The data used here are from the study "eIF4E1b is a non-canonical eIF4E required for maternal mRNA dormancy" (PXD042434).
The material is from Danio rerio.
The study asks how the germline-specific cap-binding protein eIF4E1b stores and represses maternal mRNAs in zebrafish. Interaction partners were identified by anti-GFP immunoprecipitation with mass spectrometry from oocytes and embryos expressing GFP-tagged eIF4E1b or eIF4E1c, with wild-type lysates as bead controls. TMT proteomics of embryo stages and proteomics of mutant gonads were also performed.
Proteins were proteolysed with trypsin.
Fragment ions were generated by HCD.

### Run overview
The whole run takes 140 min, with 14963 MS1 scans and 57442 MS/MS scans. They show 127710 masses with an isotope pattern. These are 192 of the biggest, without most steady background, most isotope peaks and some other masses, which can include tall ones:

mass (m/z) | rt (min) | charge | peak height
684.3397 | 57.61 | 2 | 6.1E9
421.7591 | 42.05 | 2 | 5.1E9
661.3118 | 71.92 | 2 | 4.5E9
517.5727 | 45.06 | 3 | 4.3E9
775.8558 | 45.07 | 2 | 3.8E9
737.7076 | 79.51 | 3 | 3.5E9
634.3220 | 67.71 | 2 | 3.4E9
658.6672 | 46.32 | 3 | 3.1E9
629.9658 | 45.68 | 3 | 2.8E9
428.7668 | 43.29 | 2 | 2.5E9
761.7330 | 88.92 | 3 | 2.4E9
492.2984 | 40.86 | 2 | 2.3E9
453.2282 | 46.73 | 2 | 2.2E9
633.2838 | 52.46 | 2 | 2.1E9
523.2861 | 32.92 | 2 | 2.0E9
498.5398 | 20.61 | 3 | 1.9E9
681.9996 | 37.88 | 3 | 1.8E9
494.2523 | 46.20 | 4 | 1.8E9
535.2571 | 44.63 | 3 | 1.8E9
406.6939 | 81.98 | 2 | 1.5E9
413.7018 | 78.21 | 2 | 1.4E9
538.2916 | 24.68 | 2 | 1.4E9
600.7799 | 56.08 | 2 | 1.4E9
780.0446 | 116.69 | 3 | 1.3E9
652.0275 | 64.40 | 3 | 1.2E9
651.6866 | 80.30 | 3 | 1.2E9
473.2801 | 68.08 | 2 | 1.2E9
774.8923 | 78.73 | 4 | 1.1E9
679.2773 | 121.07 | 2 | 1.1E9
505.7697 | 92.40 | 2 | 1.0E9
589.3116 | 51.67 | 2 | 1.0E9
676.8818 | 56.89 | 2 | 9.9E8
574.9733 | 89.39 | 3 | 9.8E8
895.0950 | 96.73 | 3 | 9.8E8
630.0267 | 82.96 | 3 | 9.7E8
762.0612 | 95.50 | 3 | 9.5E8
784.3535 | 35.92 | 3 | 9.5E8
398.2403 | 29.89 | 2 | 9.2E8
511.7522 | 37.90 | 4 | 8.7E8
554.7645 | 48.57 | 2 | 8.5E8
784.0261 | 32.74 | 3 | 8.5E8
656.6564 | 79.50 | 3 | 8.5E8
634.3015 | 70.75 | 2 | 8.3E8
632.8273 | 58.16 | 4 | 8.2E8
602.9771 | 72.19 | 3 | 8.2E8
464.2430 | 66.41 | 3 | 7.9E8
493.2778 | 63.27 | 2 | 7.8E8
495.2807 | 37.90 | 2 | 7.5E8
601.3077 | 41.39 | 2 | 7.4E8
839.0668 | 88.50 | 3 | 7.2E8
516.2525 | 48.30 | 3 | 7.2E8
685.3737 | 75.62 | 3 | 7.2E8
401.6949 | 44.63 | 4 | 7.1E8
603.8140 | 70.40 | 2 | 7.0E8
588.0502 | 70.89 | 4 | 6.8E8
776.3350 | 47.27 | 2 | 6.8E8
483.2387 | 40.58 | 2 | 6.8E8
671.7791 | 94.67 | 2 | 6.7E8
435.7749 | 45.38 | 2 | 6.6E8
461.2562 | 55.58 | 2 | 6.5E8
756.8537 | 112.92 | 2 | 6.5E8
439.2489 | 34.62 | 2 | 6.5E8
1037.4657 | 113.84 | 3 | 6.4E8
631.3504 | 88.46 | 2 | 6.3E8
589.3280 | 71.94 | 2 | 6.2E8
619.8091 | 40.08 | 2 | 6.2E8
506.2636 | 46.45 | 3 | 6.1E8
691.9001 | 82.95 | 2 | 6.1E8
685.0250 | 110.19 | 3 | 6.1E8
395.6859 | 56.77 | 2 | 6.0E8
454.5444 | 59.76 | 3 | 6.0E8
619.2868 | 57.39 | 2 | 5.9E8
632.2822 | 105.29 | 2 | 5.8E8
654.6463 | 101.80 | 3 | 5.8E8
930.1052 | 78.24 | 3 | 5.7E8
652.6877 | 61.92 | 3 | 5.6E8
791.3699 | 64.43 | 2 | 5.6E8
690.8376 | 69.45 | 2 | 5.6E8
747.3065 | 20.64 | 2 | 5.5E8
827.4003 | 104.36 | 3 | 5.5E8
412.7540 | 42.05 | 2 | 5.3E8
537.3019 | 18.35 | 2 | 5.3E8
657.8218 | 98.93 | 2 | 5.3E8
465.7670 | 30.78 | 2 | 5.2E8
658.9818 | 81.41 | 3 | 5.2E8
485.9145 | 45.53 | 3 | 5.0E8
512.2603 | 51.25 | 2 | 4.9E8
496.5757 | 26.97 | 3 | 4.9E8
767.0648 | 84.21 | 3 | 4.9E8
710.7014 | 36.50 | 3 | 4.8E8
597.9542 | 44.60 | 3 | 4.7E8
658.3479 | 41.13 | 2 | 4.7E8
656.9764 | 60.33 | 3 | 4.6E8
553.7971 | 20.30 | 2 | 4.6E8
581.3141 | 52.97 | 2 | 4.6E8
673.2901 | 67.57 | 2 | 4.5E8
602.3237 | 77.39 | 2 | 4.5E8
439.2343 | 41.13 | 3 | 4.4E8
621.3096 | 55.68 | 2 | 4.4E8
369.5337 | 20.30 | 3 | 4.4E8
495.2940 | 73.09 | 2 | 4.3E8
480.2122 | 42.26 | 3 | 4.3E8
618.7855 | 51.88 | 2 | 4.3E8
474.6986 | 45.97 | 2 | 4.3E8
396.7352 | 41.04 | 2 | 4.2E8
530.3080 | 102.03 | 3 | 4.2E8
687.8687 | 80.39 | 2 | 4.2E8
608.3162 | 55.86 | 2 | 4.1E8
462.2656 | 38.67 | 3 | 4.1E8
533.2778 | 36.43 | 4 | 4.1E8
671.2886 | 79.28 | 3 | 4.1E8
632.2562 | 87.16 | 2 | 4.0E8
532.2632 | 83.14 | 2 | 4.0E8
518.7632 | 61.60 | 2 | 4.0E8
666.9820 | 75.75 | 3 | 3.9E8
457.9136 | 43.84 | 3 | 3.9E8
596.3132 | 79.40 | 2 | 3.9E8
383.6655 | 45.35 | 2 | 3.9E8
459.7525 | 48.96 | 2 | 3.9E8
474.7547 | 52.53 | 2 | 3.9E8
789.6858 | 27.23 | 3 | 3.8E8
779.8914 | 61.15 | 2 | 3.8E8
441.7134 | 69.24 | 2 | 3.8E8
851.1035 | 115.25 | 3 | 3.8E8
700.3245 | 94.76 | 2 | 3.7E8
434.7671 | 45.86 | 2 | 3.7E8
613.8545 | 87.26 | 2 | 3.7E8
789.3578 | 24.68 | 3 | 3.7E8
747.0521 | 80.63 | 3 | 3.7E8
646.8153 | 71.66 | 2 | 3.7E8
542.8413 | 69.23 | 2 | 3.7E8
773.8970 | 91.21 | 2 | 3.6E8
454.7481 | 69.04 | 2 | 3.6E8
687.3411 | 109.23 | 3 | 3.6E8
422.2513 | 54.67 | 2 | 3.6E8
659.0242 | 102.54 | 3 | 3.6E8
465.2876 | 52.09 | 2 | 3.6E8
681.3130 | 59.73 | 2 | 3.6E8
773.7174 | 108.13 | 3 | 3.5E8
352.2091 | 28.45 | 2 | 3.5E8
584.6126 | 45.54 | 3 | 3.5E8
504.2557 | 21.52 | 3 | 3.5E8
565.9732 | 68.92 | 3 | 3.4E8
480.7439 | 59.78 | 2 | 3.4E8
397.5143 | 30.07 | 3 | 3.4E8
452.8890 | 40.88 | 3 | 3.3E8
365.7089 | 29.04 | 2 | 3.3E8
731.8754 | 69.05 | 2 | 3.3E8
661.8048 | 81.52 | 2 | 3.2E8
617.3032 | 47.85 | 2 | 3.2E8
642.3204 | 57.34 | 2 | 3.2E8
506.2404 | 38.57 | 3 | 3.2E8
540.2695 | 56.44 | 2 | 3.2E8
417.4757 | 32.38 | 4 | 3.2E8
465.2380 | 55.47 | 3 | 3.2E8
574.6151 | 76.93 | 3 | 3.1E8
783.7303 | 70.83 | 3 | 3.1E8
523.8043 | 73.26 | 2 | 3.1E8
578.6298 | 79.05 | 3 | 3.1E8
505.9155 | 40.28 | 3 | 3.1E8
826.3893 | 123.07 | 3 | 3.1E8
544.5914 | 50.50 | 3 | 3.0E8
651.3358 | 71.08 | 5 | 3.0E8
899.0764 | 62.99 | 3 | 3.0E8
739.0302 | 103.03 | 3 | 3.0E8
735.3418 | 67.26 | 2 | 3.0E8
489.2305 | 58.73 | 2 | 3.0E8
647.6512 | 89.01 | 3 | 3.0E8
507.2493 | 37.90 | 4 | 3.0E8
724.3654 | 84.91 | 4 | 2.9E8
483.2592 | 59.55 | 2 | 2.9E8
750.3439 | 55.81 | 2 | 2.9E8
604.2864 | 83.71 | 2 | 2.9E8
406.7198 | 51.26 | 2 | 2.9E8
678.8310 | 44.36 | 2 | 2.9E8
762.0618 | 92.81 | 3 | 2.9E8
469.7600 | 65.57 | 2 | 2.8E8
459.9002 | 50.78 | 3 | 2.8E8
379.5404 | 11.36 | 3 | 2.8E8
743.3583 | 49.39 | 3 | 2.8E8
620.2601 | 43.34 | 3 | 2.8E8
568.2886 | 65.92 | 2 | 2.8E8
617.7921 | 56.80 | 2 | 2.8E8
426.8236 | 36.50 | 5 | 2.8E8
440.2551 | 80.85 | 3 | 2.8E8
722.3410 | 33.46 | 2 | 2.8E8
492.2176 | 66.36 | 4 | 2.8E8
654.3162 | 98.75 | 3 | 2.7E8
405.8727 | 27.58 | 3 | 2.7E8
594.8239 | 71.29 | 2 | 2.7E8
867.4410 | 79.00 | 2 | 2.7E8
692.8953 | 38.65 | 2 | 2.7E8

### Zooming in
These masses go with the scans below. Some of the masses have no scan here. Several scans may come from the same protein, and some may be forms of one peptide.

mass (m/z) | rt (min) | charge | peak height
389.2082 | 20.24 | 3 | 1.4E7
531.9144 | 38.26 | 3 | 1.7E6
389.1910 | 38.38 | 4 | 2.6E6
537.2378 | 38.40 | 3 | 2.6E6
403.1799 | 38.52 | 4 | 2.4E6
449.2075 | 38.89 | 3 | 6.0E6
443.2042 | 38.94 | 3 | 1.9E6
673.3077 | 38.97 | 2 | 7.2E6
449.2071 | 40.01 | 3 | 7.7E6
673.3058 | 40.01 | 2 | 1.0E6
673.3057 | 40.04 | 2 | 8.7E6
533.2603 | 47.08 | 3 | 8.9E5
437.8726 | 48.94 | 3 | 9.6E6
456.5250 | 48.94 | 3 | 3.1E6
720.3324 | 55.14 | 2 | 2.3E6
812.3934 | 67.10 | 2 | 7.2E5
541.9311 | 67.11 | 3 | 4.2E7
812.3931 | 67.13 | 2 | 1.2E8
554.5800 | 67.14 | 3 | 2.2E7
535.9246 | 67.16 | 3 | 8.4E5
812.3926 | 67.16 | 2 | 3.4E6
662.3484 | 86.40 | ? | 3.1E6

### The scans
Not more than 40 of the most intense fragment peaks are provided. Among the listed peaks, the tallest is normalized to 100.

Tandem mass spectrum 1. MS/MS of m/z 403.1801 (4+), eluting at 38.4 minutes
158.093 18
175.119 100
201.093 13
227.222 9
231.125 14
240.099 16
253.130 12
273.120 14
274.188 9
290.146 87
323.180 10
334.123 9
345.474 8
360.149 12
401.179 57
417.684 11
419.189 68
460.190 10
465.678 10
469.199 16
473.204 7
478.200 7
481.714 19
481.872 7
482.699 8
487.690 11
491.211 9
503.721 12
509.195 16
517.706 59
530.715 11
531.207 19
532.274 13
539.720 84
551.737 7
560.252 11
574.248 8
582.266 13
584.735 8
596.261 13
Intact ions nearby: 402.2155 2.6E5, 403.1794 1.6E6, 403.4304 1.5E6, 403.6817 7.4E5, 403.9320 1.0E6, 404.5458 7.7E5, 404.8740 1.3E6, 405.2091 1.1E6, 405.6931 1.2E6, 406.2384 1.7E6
Matched peaks: y1 +R = 175.119 | y2 +D = 290.146 | y3 +E = 419.189 | y4 +L = 532.274 | b9 2+ = 539.720 | b9 3+ = 360.149 | b10 2+ +L = 596.261 | y1-NH3 = 158.093 | y2-NH3 = 273.120 | y3-H2O = 401.179 | y3-H2O 2+ = 201.093 | y5-H2O 2+ = 334.123 | b9-H2O 2+ = 530.715 | b9-NH3 2+ = 531.207
Candidates, best first:
#1 NKHEAMITDLEDR with a calcium ion in place of two protons (+37.947 Da) (unlocalised) (40%)
Source protein: Myosin-9 isoform X1 (myh9b, A0AC58J082), if the peptide is right

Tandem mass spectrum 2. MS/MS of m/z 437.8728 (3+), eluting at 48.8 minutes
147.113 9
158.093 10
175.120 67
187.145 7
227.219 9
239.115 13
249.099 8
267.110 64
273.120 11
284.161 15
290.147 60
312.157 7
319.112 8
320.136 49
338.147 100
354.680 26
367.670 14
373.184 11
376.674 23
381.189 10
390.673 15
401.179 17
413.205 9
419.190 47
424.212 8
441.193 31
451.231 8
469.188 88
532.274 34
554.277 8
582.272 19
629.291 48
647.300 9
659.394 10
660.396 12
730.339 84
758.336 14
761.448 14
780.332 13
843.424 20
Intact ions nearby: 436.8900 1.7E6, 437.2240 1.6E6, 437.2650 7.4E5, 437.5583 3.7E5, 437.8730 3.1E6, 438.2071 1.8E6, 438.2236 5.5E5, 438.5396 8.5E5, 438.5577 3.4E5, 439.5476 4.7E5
Matched peaks: y1 +R = 175.120 | y2 +D = 290.147 | y3 +E = 419.190 | y4 +L = 532.274 | y5 +D[-18.0106] = 629.291 | y6 +T = 730.339 | y7 +I = 843.424 | b2 +HE = 267.110 | b3 +A = 338.147 | b4 +M = 469.188 | b5 +I = 582.272 | b7 +TD[-18.0106] = 780.332 | b7 2+ = 390.673 | y1-NH3 = 158.093 | y2-NH3 = 273.120 | y3-H2O = 401.179 | b2-H2O = 249.099 | b3-H2O = 320.136 | a2 = 239.115 | a4 = 441.193 | a5 = 554.277 | internal ITD[-18.0106] = 312.157
Candidates, best first:
#1 HEAMITD[-18.0106]LEDR (60%)
#2 HEAMIT[-18.0106]DLEDR (30%)
The peaks do not settle the modification site.
Source protein: Myosin-9 isoform X1 (myh9b, A0AC58J082)

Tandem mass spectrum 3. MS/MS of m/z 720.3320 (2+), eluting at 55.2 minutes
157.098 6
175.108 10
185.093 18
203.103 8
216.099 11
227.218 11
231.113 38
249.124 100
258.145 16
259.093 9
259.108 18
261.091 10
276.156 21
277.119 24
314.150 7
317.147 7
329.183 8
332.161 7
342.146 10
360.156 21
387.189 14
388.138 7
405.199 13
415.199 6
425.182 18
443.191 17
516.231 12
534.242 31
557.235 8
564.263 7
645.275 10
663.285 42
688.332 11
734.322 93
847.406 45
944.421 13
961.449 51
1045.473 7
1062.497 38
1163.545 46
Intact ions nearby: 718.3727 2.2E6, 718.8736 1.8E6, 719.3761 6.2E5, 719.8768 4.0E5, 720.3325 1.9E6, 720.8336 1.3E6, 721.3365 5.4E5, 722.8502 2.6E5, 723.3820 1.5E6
Matched peaks: y2 +EK = 276.156 | y3 +E = 405.199 | y4 +E = 534.242 | y5 +E = 663.285 | y6 +A = 734.322 | y7 +L = 847.406 | y8 +N = 961.449 | y9 +T = 1062.497 | y10 +T = 1163.545 | b2 +EF = 277.119 | y2-H2O = 258.145 | y3-H2O = 387.189 | y4-H2O = 516.231 | y5-H2O = 645.275 | y7-H2O 2+ = 415.199 | y8-NH3 = 944.421 | y9-NH3 = 1045.473 | b2-H2O = 259.108 | b3-H2O = 360.156 | b6-H2O = 688.332 | a2 = 249.124 | internal TT-CO = 175.108 | internal TT-H2O = 185.093 | internal TT = 203.103 | internal TN = 216.099 | internal EE = 259.093 | internal TTN = 317.147 | internal TNL = 329.183 | internal EEE = 388.138
Candidates, best first:
#1 EFTTNLAEEEEK (99%)
Source protein: Myosin-9 isoform X1 (myh9b, A0AC58J082)

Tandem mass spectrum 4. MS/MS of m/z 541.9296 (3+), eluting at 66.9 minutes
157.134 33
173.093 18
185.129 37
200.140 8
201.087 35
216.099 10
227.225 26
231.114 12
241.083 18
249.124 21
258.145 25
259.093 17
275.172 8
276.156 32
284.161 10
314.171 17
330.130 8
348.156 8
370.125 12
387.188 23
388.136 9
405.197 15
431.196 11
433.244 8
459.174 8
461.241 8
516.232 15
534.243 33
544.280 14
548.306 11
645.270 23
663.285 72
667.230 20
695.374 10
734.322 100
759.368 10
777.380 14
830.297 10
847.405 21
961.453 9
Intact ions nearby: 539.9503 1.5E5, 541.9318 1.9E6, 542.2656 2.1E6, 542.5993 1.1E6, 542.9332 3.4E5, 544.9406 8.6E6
Compared with scan 3, this peptide measures about 184.12 Da heavier. Recurring here: that scan's y2, y3, y4, y5, y6, y7 and y8. Shifted by that mass: scan 3's b2 to 461.241 (b4 here).
Matched peaks: y2 +EK = 276.156 | y3 +E = 405.197 | y4 +E = 534.243 | y5 +E = 663.285 | y6 +A = 734.322 | y7 +L = 847.405 | y8 +N = 961.453 | b2 +IA = 185.129 | b3 +E = 314.171 | b4 +F = 461.241 | b7 +TTN = 777.380 | y2-H2O = 258.145 | y3-H2O = 387.188 | y4-H2O = 516.232 | y5-H2O = 645.270 | b5-H2O = 544.280 | b7-H2O = 759.368 | a2 = 157.134 | a4 = 433.244 | internal AE-CO = 173.093 | internal AE = 201.087 | internal TN = 216.099 | internal FT-H2O = 231.114 | internal EE-H2O = 241.083 | internal FT = 249.124 | internal EE = 259.093 | internal AEE = 330.130 | internal AEF = 348.156 | internal EEE-H2O = 370.125 | internal EEE = 388.136 | internal AEEE = 459.174
Candidates, best first:
#1 IAEFTTNLAEEEEK (99%)
Source protein: Myosin-9 isoform X1 (myh9b, A0AC58J082)

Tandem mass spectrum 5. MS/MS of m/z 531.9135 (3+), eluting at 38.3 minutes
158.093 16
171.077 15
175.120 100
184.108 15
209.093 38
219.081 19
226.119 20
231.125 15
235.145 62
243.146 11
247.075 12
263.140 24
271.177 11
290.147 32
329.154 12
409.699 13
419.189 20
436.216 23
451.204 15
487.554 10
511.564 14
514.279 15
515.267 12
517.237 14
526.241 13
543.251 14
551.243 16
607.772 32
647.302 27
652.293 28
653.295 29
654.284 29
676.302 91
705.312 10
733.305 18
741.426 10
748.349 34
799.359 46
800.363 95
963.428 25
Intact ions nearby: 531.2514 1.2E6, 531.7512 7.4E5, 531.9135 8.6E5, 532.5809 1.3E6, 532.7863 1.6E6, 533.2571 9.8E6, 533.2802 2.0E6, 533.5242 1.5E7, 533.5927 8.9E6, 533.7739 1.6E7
Matched peaks: y1 +R = 175.120 | y2 +D = 290.147 | y3 +E = 419.189 | y5 +DL = 647.302 | y6 +T = 748.349 | y10 2+ = 607.772 | y11 2+ +H = 676.302 | y11 3+ = 451.204 | b2 +NK = 243.146 | b6 = 733.305 | y1-NH3 = 158.093 | b2-NH3 = 226.119 | a6 = 705.312 | prec-NH3 3+ = 526.241
Candidates, best first:
#1 NKHEAMITDLEDR plus a sodium ion in place of a proton (+21.982 Da), site not determined (90%)
Source protein: Myosin-9 isoform X1 (myh9b, A0AC58J082)

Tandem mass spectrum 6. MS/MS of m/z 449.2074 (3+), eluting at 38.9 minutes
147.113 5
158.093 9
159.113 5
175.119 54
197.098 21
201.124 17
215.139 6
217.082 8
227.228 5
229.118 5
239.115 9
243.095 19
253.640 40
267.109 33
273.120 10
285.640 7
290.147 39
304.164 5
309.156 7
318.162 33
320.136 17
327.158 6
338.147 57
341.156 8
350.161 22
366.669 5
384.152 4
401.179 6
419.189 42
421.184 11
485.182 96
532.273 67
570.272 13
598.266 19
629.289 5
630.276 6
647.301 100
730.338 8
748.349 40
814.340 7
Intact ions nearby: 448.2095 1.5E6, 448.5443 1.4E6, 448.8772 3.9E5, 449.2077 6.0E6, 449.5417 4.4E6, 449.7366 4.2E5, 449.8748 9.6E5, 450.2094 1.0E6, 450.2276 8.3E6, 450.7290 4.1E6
Relative to scan 5, the neutral mass is about 248.12 Da lighter. Shared peaks include scan 5's y1, y2, y3, y5 and y6. Moved by the same mass: scan 5's b6 to 485.182 (b4 here).
Matched peaks: y1 +R = 175.119 | y2 +D = 290.147 | y3 +E = 419.189 | y4 +L = 532.273 | y5 +D = 647.301 | y6 +T = 748.349 | b2 +HE = 267.109 | b3 +A = 338.147 | b4 +M[+15.9949] = 485.182 | b4 2+ = 243.095 | b5 +I = 598.266 | b6 2+ +T = 350.161 | b7 +D = 814.340 | y1-NH3 = 158.093 | y2-NH3 = 273.120 | y3-H2O = 401.179 | y5-H2O = 629.289 | y5-NH3 = 630.276 | y6-H2O = 730.338 | b3-H2O = 320.136 | b4-CH4SO = 421.184 | b6-H2O 2+ = 341.156 | a2 = 239.115 | a5 = 570.272 | internal DL-CO = 201.124 | internal IT = 215.139 | internal TD = 217.082 | internal DL = 229.118
Candidates, best first:
#1 HEAM[+15.9949]ITDLEDR (99%)
Source protein: Myosin-9 isoform X1 (myh9b, A0AC58J082)

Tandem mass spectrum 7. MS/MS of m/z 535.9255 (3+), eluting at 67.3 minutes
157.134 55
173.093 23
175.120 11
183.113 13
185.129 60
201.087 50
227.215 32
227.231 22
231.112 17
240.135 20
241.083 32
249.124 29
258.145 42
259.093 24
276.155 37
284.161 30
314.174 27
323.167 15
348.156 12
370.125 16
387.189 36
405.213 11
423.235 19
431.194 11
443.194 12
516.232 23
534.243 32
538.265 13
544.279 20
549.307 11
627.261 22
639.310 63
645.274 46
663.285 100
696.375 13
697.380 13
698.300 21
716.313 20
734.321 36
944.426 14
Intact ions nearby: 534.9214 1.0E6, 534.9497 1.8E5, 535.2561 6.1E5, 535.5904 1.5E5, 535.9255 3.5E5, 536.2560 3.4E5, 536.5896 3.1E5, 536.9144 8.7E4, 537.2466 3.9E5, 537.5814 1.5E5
Against scan 4, the neutral mass is about 18.01 Da lighter. Recurring here: scan 4's b2, b3, y2, y4, y5 and y6.
Matched peaks: y2 +EK = 276.155 | y4 +EE = 534.243 | y5 +E = 663.285 | y6 +A = 734.321 | b2 +IA = 185.129 | b3 +E = 314.174 | y2-H2O = 258.145 | y3-H2O = 387.189 | y4-H2O = 516.232 | y5-H2O = 645.274 | y6-H2O = 716.313 | y8-NH3 = 944.426 | b5-H2O = 544.279 | a2 = 157.134 | internal AE-CO = 173.093 | internal AE = 201.087 | internal FT-H2O = 231.112 | internal EE-H2O = 241.083 | internal FT = 249.124 | internal EE = 259.093 | internal AEF = 348.156
Candidates, best first:
#1 IAEFTT[-18.0106]NLAEEEEK (55%)
#2 IAEFT[-18.0106]TNLAEEEEK (30%)
The peaks do not settle the modification site.
Source protein: Myosin-9 isoform X1 (myh9b, A0AC58J082)

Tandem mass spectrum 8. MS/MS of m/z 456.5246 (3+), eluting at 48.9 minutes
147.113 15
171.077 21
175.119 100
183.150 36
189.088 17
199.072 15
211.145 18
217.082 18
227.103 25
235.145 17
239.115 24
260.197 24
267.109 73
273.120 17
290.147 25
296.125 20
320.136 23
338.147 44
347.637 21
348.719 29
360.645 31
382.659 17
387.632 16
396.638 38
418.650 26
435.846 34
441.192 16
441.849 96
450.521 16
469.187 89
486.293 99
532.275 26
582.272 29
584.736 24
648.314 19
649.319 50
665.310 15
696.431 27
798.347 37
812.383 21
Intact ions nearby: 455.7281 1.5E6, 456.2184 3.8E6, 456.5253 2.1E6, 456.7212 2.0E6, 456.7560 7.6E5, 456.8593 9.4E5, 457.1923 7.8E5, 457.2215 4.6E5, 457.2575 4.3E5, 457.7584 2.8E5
Compared with scan 6, the neutral mass is about 21.95 Da heavier. The peaks in common include that scan's b2, b3, y1, y2 and y4.
Matched peaks: y1 +R = 175.119 | y2 +D = 290.147 | y4 +LE = 532.275 | b2 +HE = 267.109 | b3 +A = 338.147 | b4 +M = 469.187 | b5 +I = 582.272 | b7 2+ +TD[+37.9469] = 418.650 | y2-NH3 = 273.120 | y7-H2O 2+ = 441.192 | b3-H2O = 320.136 | b6-H2O = 665.310 | a2 = 239.115 | prec-H2O 3+ = 450.521
Candidates, best first:
#1 HEAMITDLEDR, carrying a calcium ion in place of two protons (+37.947 Da) at an undetermined site (90%)
Source protein: Myosin-9 isoform X1 (myh9b, A0AC58J082)

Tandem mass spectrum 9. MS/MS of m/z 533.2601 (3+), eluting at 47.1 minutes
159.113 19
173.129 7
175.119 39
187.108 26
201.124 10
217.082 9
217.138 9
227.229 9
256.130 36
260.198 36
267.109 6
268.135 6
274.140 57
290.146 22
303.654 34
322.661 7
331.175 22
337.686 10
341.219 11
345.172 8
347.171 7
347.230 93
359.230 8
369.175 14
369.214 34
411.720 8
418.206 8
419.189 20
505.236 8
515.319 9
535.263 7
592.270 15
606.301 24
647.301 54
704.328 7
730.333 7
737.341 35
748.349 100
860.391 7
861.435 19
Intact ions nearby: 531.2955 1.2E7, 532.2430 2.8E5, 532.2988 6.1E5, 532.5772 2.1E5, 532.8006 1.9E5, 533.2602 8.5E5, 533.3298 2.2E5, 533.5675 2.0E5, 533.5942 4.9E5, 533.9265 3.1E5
Compared with scan 5, this peptide measures about 4.04 Da heavier. The peaks in common include scan 5's y1, y2, y3, y5 and y6. Shifted by that mass: scan 5's b6 to 737.341.
Matched peaks: y1 +R = 175.119 | y2 +D = 290.146 | y3 +E = 419.189 | y5 +DL = 647.301 | y6 +T = 748.349 | y7 +I = 861.435 | b4 = 535.263 | b4 2+ = 268.135 | b5 +A = 606.301 | b5 2+ = 303.654 | b6 +M = 737.341 | b6 2+ = 369.175 | y6-H2O = 730.333 | internal TD = 217.082 | internal HE = 267.109
Candidates, best first:
#1 [+26.0157]-NKHEAMITDLEDR (80%)
Source protein: Myosin-9 isoform X1 (myh9b, A0AC58J082), if the peptide is right

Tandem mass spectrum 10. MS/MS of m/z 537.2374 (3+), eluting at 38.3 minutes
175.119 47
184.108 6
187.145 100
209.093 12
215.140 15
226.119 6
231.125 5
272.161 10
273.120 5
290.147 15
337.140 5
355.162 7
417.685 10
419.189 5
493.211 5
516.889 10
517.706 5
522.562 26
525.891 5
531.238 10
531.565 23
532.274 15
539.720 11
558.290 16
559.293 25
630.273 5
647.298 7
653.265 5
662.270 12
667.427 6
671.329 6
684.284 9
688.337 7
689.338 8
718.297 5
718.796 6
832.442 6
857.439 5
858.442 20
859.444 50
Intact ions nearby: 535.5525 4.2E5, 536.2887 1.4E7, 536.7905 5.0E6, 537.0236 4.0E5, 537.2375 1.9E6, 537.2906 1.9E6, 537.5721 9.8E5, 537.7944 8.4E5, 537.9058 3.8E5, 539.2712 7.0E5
Relative to scan 8, this peptide measures about 242.14 Da heavier. Shared peaks include scan 8's y1, y2 and y4. Shifted by that mass, divided by the ion's charge: that scan's b7 2+ to 539.720 (b9 2+ here).
Matched peaks: y1 +R = 175.119 | y2 +D = 290.147 | y3 +E = 419.189 | y4 +L = 532.274 | y5 +D = 647.298 | y11 2+ = 684.284 | b9 2+ = 539.720 | b12 2+ +LED = 718.297 | y2-NH3 = 273.120 | y5-NH3 = 630.273 | b2-NH3 = 226.119 | prec-H2O 3+ = 531.238 | prec-NH3 3+ = 531.565 | b12 2+ isotope = 718.796
Candidates, best first:
#1 NKHEAMITDLEDR with a calcium ion in place of two protons (+37.947 Da); the site is not settled (90%)
Source protein: Myosin-9 isoform X1 (myh9b, A0AC58J082)

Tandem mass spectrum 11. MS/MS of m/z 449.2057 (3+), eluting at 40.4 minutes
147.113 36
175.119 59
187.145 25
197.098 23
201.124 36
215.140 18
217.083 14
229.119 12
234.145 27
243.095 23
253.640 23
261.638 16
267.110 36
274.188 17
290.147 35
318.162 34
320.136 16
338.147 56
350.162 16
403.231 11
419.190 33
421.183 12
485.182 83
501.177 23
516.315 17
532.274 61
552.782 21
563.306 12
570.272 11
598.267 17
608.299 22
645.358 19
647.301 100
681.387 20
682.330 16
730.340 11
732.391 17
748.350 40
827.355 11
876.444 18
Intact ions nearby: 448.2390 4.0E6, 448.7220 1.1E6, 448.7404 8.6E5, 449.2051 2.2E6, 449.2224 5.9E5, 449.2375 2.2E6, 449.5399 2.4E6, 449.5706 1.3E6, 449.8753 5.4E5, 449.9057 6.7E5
Same precursor as scan 6. Shared peaks include scan 6's b5, b6 2+, y1, y2, y3, y4, y5 and y6.
Matched peaks: y1 +R = 175.119 | y2 +D = 290.147 | y3 +E = 419.190 | y4 +L = 532.274 | y5 +D = 647.301 | y6 +T = 748.350 | b2 +HE = 267.110 | b3 +A = 338.147 | b4 +M[+15.9949] = 485.182 | b4 2+ = 243.095 | b5 +I = 598.267 | b6 2+ +T = 350.162 | y6-H2O = 730.340 | b3-H2O = 320.136 | b4-CH4SO = 421.183 | a5 = 570.272 | internal IT-CO = 187.145 | internal DL-CO = 201.124 | internal IT = 215.140 | internal TD = 217.083 | internal DL = 229.119
Candidates, best first:
#1 HEAM[+15.9949]ITDLEDR (99%)
Source protein: Myosin-9 isoform X1 (myh9b, A0AC58J082)
Likely co-fragmented peptide: HESM[+15.9949]ISELEVR, 3+, precursor 449.22. Ions: y2 = 274.188 | y3 = 403.231 | b4 = 501.177 | y4 = 516.315 | y5 = 645.358 | y6 = 732.391

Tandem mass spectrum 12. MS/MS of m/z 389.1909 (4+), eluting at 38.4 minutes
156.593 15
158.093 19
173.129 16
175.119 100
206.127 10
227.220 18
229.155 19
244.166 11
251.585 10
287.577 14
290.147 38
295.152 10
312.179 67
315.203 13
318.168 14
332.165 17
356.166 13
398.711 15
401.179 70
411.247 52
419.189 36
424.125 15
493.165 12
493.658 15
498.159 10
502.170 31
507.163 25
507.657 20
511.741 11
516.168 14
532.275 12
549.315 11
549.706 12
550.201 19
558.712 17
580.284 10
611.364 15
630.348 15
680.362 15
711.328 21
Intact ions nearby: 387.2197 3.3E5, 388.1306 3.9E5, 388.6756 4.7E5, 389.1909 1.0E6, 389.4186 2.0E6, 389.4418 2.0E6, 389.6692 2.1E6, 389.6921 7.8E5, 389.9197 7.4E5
Matched peaks: no assignments
Candidates, best first: unknown

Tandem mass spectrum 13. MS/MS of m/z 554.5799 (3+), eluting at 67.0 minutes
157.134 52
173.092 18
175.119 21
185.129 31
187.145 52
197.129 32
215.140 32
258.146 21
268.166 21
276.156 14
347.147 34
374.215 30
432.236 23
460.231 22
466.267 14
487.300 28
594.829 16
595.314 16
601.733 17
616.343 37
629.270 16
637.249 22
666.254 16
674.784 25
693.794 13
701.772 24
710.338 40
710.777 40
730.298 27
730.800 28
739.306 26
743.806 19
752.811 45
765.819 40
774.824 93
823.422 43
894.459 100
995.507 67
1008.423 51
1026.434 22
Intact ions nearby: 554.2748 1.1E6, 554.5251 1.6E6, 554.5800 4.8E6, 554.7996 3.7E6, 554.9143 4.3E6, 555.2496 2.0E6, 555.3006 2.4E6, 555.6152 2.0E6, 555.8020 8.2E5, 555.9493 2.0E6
Matched peaks: y2 +EK = 276.156 | y11 2+ = 674.784 | y12 2+ +E = 739.306 | y13 2+ +A = 774.824 | b2 +IA = 185.129 | y2-H2O = 258.146 | y12-H2O 2+ = 730.298 | y12-NH3 2+ = 730.800 | y13-H2O 2+ = 765.819 | a2 = 157.134
Candidates, best first:
#1 IAEFTTNLAEEEEK and a calcium ion in place of two protons (+37.947 Da), position not fixed by the fragments (40%)
Source protein: Myosin-9 isoform X1 (myh9b, A0AC58J082), if the peptide is right

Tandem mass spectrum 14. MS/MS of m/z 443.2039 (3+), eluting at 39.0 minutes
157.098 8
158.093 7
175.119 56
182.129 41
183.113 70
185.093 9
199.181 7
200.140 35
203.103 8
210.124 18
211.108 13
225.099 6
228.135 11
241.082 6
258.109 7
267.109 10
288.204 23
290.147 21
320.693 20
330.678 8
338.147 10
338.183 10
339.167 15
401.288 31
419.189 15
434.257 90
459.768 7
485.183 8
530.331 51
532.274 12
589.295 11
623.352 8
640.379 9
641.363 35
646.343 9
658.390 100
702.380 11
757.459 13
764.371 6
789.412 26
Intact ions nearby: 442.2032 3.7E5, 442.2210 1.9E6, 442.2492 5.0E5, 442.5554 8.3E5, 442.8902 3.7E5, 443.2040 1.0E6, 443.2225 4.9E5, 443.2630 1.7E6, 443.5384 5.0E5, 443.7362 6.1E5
Relative to scan 11, the neutral mass is about 18.01 Da lighter. Shared peaks include scan 11's b2, b3, b4, y1, y2, y3 and y4.
Matched peaks: y1 +R = 175.119 | y2 +D = 290.147 | y3 +E = 419.189 | y4 +L = 532.274 | b2 +HE = 267.109 | b3 +A = 338.147 | b4 +M[+15.9949] = 485.183 | y1-NH3 = 158.093
Candidates, best first:
#1 HEAM[+15.9949]IT[-18.0106]DLEDR (60%)
#2 HEAM[+15.9949]ITD[-18.0106]LEDR (25%)
The peaks do not settle the modification site.
Source protein: Myosin-9 isoform X1 (myh9b, A0AC58J082)

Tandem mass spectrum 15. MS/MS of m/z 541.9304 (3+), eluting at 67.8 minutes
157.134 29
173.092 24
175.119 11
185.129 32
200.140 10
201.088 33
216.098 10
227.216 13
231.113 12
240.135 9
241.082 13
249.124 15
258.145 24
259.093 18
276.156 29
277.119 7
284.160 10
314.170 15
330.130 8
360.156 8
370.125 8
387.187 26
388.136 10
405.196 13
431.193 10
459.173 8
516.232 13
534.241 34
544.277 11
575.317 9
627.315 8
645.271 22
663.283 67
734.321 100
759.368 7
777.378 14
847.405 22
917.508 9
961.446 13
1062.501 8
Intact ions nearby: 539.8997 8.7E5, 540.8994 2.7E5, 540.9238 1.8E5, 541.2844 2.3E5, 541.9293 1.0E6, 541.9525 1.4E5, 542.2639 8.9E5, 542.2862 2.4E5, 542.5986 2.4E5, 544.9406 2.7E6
The same precursor as scan 4. Shared peaks include that scan's b7, y2, y3, y4, y5, y6, y7 and y8.
Matched peaks: y2 +EK = 276.156 | y3 +E = 405.196 | y4 +E = 534.241 | y5 +E = 663.283 | y6 +A = 734.321 | y7 +L = 847.405 | y8 +N = 961.446 | y9 +T = 1062.501 | b2 +IA = 185.129 | b3 +E = 314.170 | b7 = 777.378 | y2-H2O = 258.145 | y3-H2O = 387.187 | y4-H2O = 516.232 | y5-H2O = 645.271 | b5-H2O = 544.277 | b7-H2O = 759.368 | a2 = 157.134 | internal AE-CO = 173.092 | internal AE = 201.088 | internal TN = 216.098 | internal FT-H2O = 231.113 | internal EE-H2O = 241.082 | internal FT = 249.124 | internal EE = 259.093 | internal EF = 277.119 | internal AEE = 330.130 | internal EEE-H2O = 370.125 | internal EEE = 388.136 | internal AEEE = 459.173
Candidates, best first:
#1 IAEFTTNLAEEEEK (99%)
Source protein: Myosin-9 isoform X1 (myh9b, A0AC58J082)

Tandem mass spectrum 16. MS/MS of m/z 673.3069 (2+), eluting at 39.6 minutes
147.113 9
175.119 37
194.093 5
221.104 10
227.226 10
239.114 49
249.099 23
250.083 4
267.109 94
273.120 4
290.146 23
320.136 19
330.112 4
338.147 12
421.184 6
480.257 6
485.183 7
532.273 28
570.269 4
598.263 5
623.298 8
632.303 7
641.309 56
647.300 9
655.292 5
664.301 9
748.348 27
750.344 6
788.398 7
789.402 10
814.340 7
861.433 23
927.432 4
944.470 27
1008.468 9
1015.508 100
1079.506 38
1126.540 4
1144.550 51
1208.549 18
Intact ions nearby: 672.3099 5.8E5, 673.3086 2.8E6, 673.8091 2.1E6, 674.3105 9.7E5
Same neutral mass as scan 6, at another charge. Recurring here: scan 6's b4, b5, b7, y1, y2, y4, y5 and y6.
Matched peaks: y1 +R = 175.119 | y2 +D = 290.146 | y4 +LE = 532.273 | y5 +D = 647.300 | y6 +T = 748.348 | y7 +I = 861.433 | y8 +M[+15.9949] = 1008.468 | y9 +A = 1079.506 | y10 +E = 1208.549 | b2 +HE = 267.109 | b3 +A = 338.147 | b4 +M[+15.9949] = 485.183 | b5 +I = 598.263 | b7 +TD = 814.340 | b8 +L = 927.432 | y2-NH3 = 273.120 | y8-CH4SO = 944.470 | y9-CH4SO = 1015.508 | y10-CH4SO = 1144.550 | b2-H2O = 249.099 | b3-H2O = 320.136 | b4-CH4SO = 421.184 | b7-CH4SO = 750.344 | a2 = 239.114 | a5 = 570.269 | prec-CH4SO 2+ = 641.309 | prec-H2O 2+ = 664.301
Candidates, best first:
#1 HEAM[+15.9949]ITDLEDR (99%)
Source protein: Myosin-9 isoform X1 (myh9b, A0AC58J082)

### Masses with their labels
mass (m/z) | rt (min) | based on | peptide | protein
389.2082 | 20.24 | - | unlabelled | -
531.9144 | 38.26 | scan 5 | NKHEAMITDLEDR and a sodium ion in place of a proton (+21.982 Da), position not fixed by the fragments | myh9b
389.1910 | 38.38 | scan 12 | unlabelled | -
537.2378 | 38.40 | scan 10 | NKHEAMITDLEDR with a calcium ion in place of two protons (+37.947 Da) (unlocalised) | myh9b
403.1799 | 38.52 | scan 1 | NKHEAMITDLEDR with a calcium ion in place of two protons (+37.947 Da) (unlocalised) (only a guess) | myh9b, if the peptide is right
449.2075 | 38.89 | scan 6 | HEAM[+15.9949]ITDLEDR | myh9b
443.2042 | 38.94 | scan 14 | HEAM[+15.9949]IT[-18.0106]DLEDR (site uncertain) | myh9b
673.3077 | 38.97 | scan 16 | HEAM[+15.9949]ITDLEDR | myh9b
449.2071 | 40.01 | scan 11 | HEAM[+15.9949]ITDLEDR | myh9b
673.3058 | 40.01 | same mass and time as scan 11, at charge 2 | HEAM[+15.9949]ITDLEDR | myh9b
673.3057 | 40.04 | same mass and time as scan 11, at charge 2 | HEAM[+15.9949]ITDLEDR | myh9b
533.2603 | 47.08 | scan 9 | [+26.0157]-NKHEAMITDLEDR (uncertain) | myh9b, if the peptide is right
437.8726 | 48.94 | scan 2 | HEAMITD[-18.0106]LEDR (site uncertain) | myh9b
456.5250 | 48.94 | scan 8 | HEAMITDLEDR with a calcium ion in place of two protons (+37.947 Da) (unlocalised) | myh9b
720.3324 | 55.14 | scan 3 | EFTTNLAEEEEK | myh9b
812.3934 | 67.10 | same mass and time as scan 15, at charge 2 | IAEFTTNLAEEEEK | myh9b
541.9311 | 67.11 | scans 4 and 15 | IAEFTTNLAEEEEK | myh9b
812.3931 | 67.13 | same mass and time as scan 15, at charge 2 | IAEFTTNLAEEEEK | myh9b
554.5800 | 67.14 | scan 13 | IAEFTTNLAEEEEK plus a calcium ion in place of two protons (+37.947 Da), site not determined (only a guess) | myh9b, if the peptide is right
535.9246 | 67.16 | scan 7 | IAEFTT[-18.0106]NLAEEEEK (site uncertain) | myh9b
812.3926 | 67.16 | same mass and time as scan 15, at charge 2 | IAEFTTNLAEEEEK | myh9b
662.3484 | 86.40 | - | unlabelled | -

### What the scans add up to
- Scans 2, 3, 4, 5, 6, 7, 8, 10, 11, 14, 15 and 16: 4 peptides of Myosin-9 isoform X1 (myh9b, A0AC58J082). These scans cover residues 1004-1017 and 1026-1038 of its 1960 residues. Scans 1, 9 and 13 may belong here too.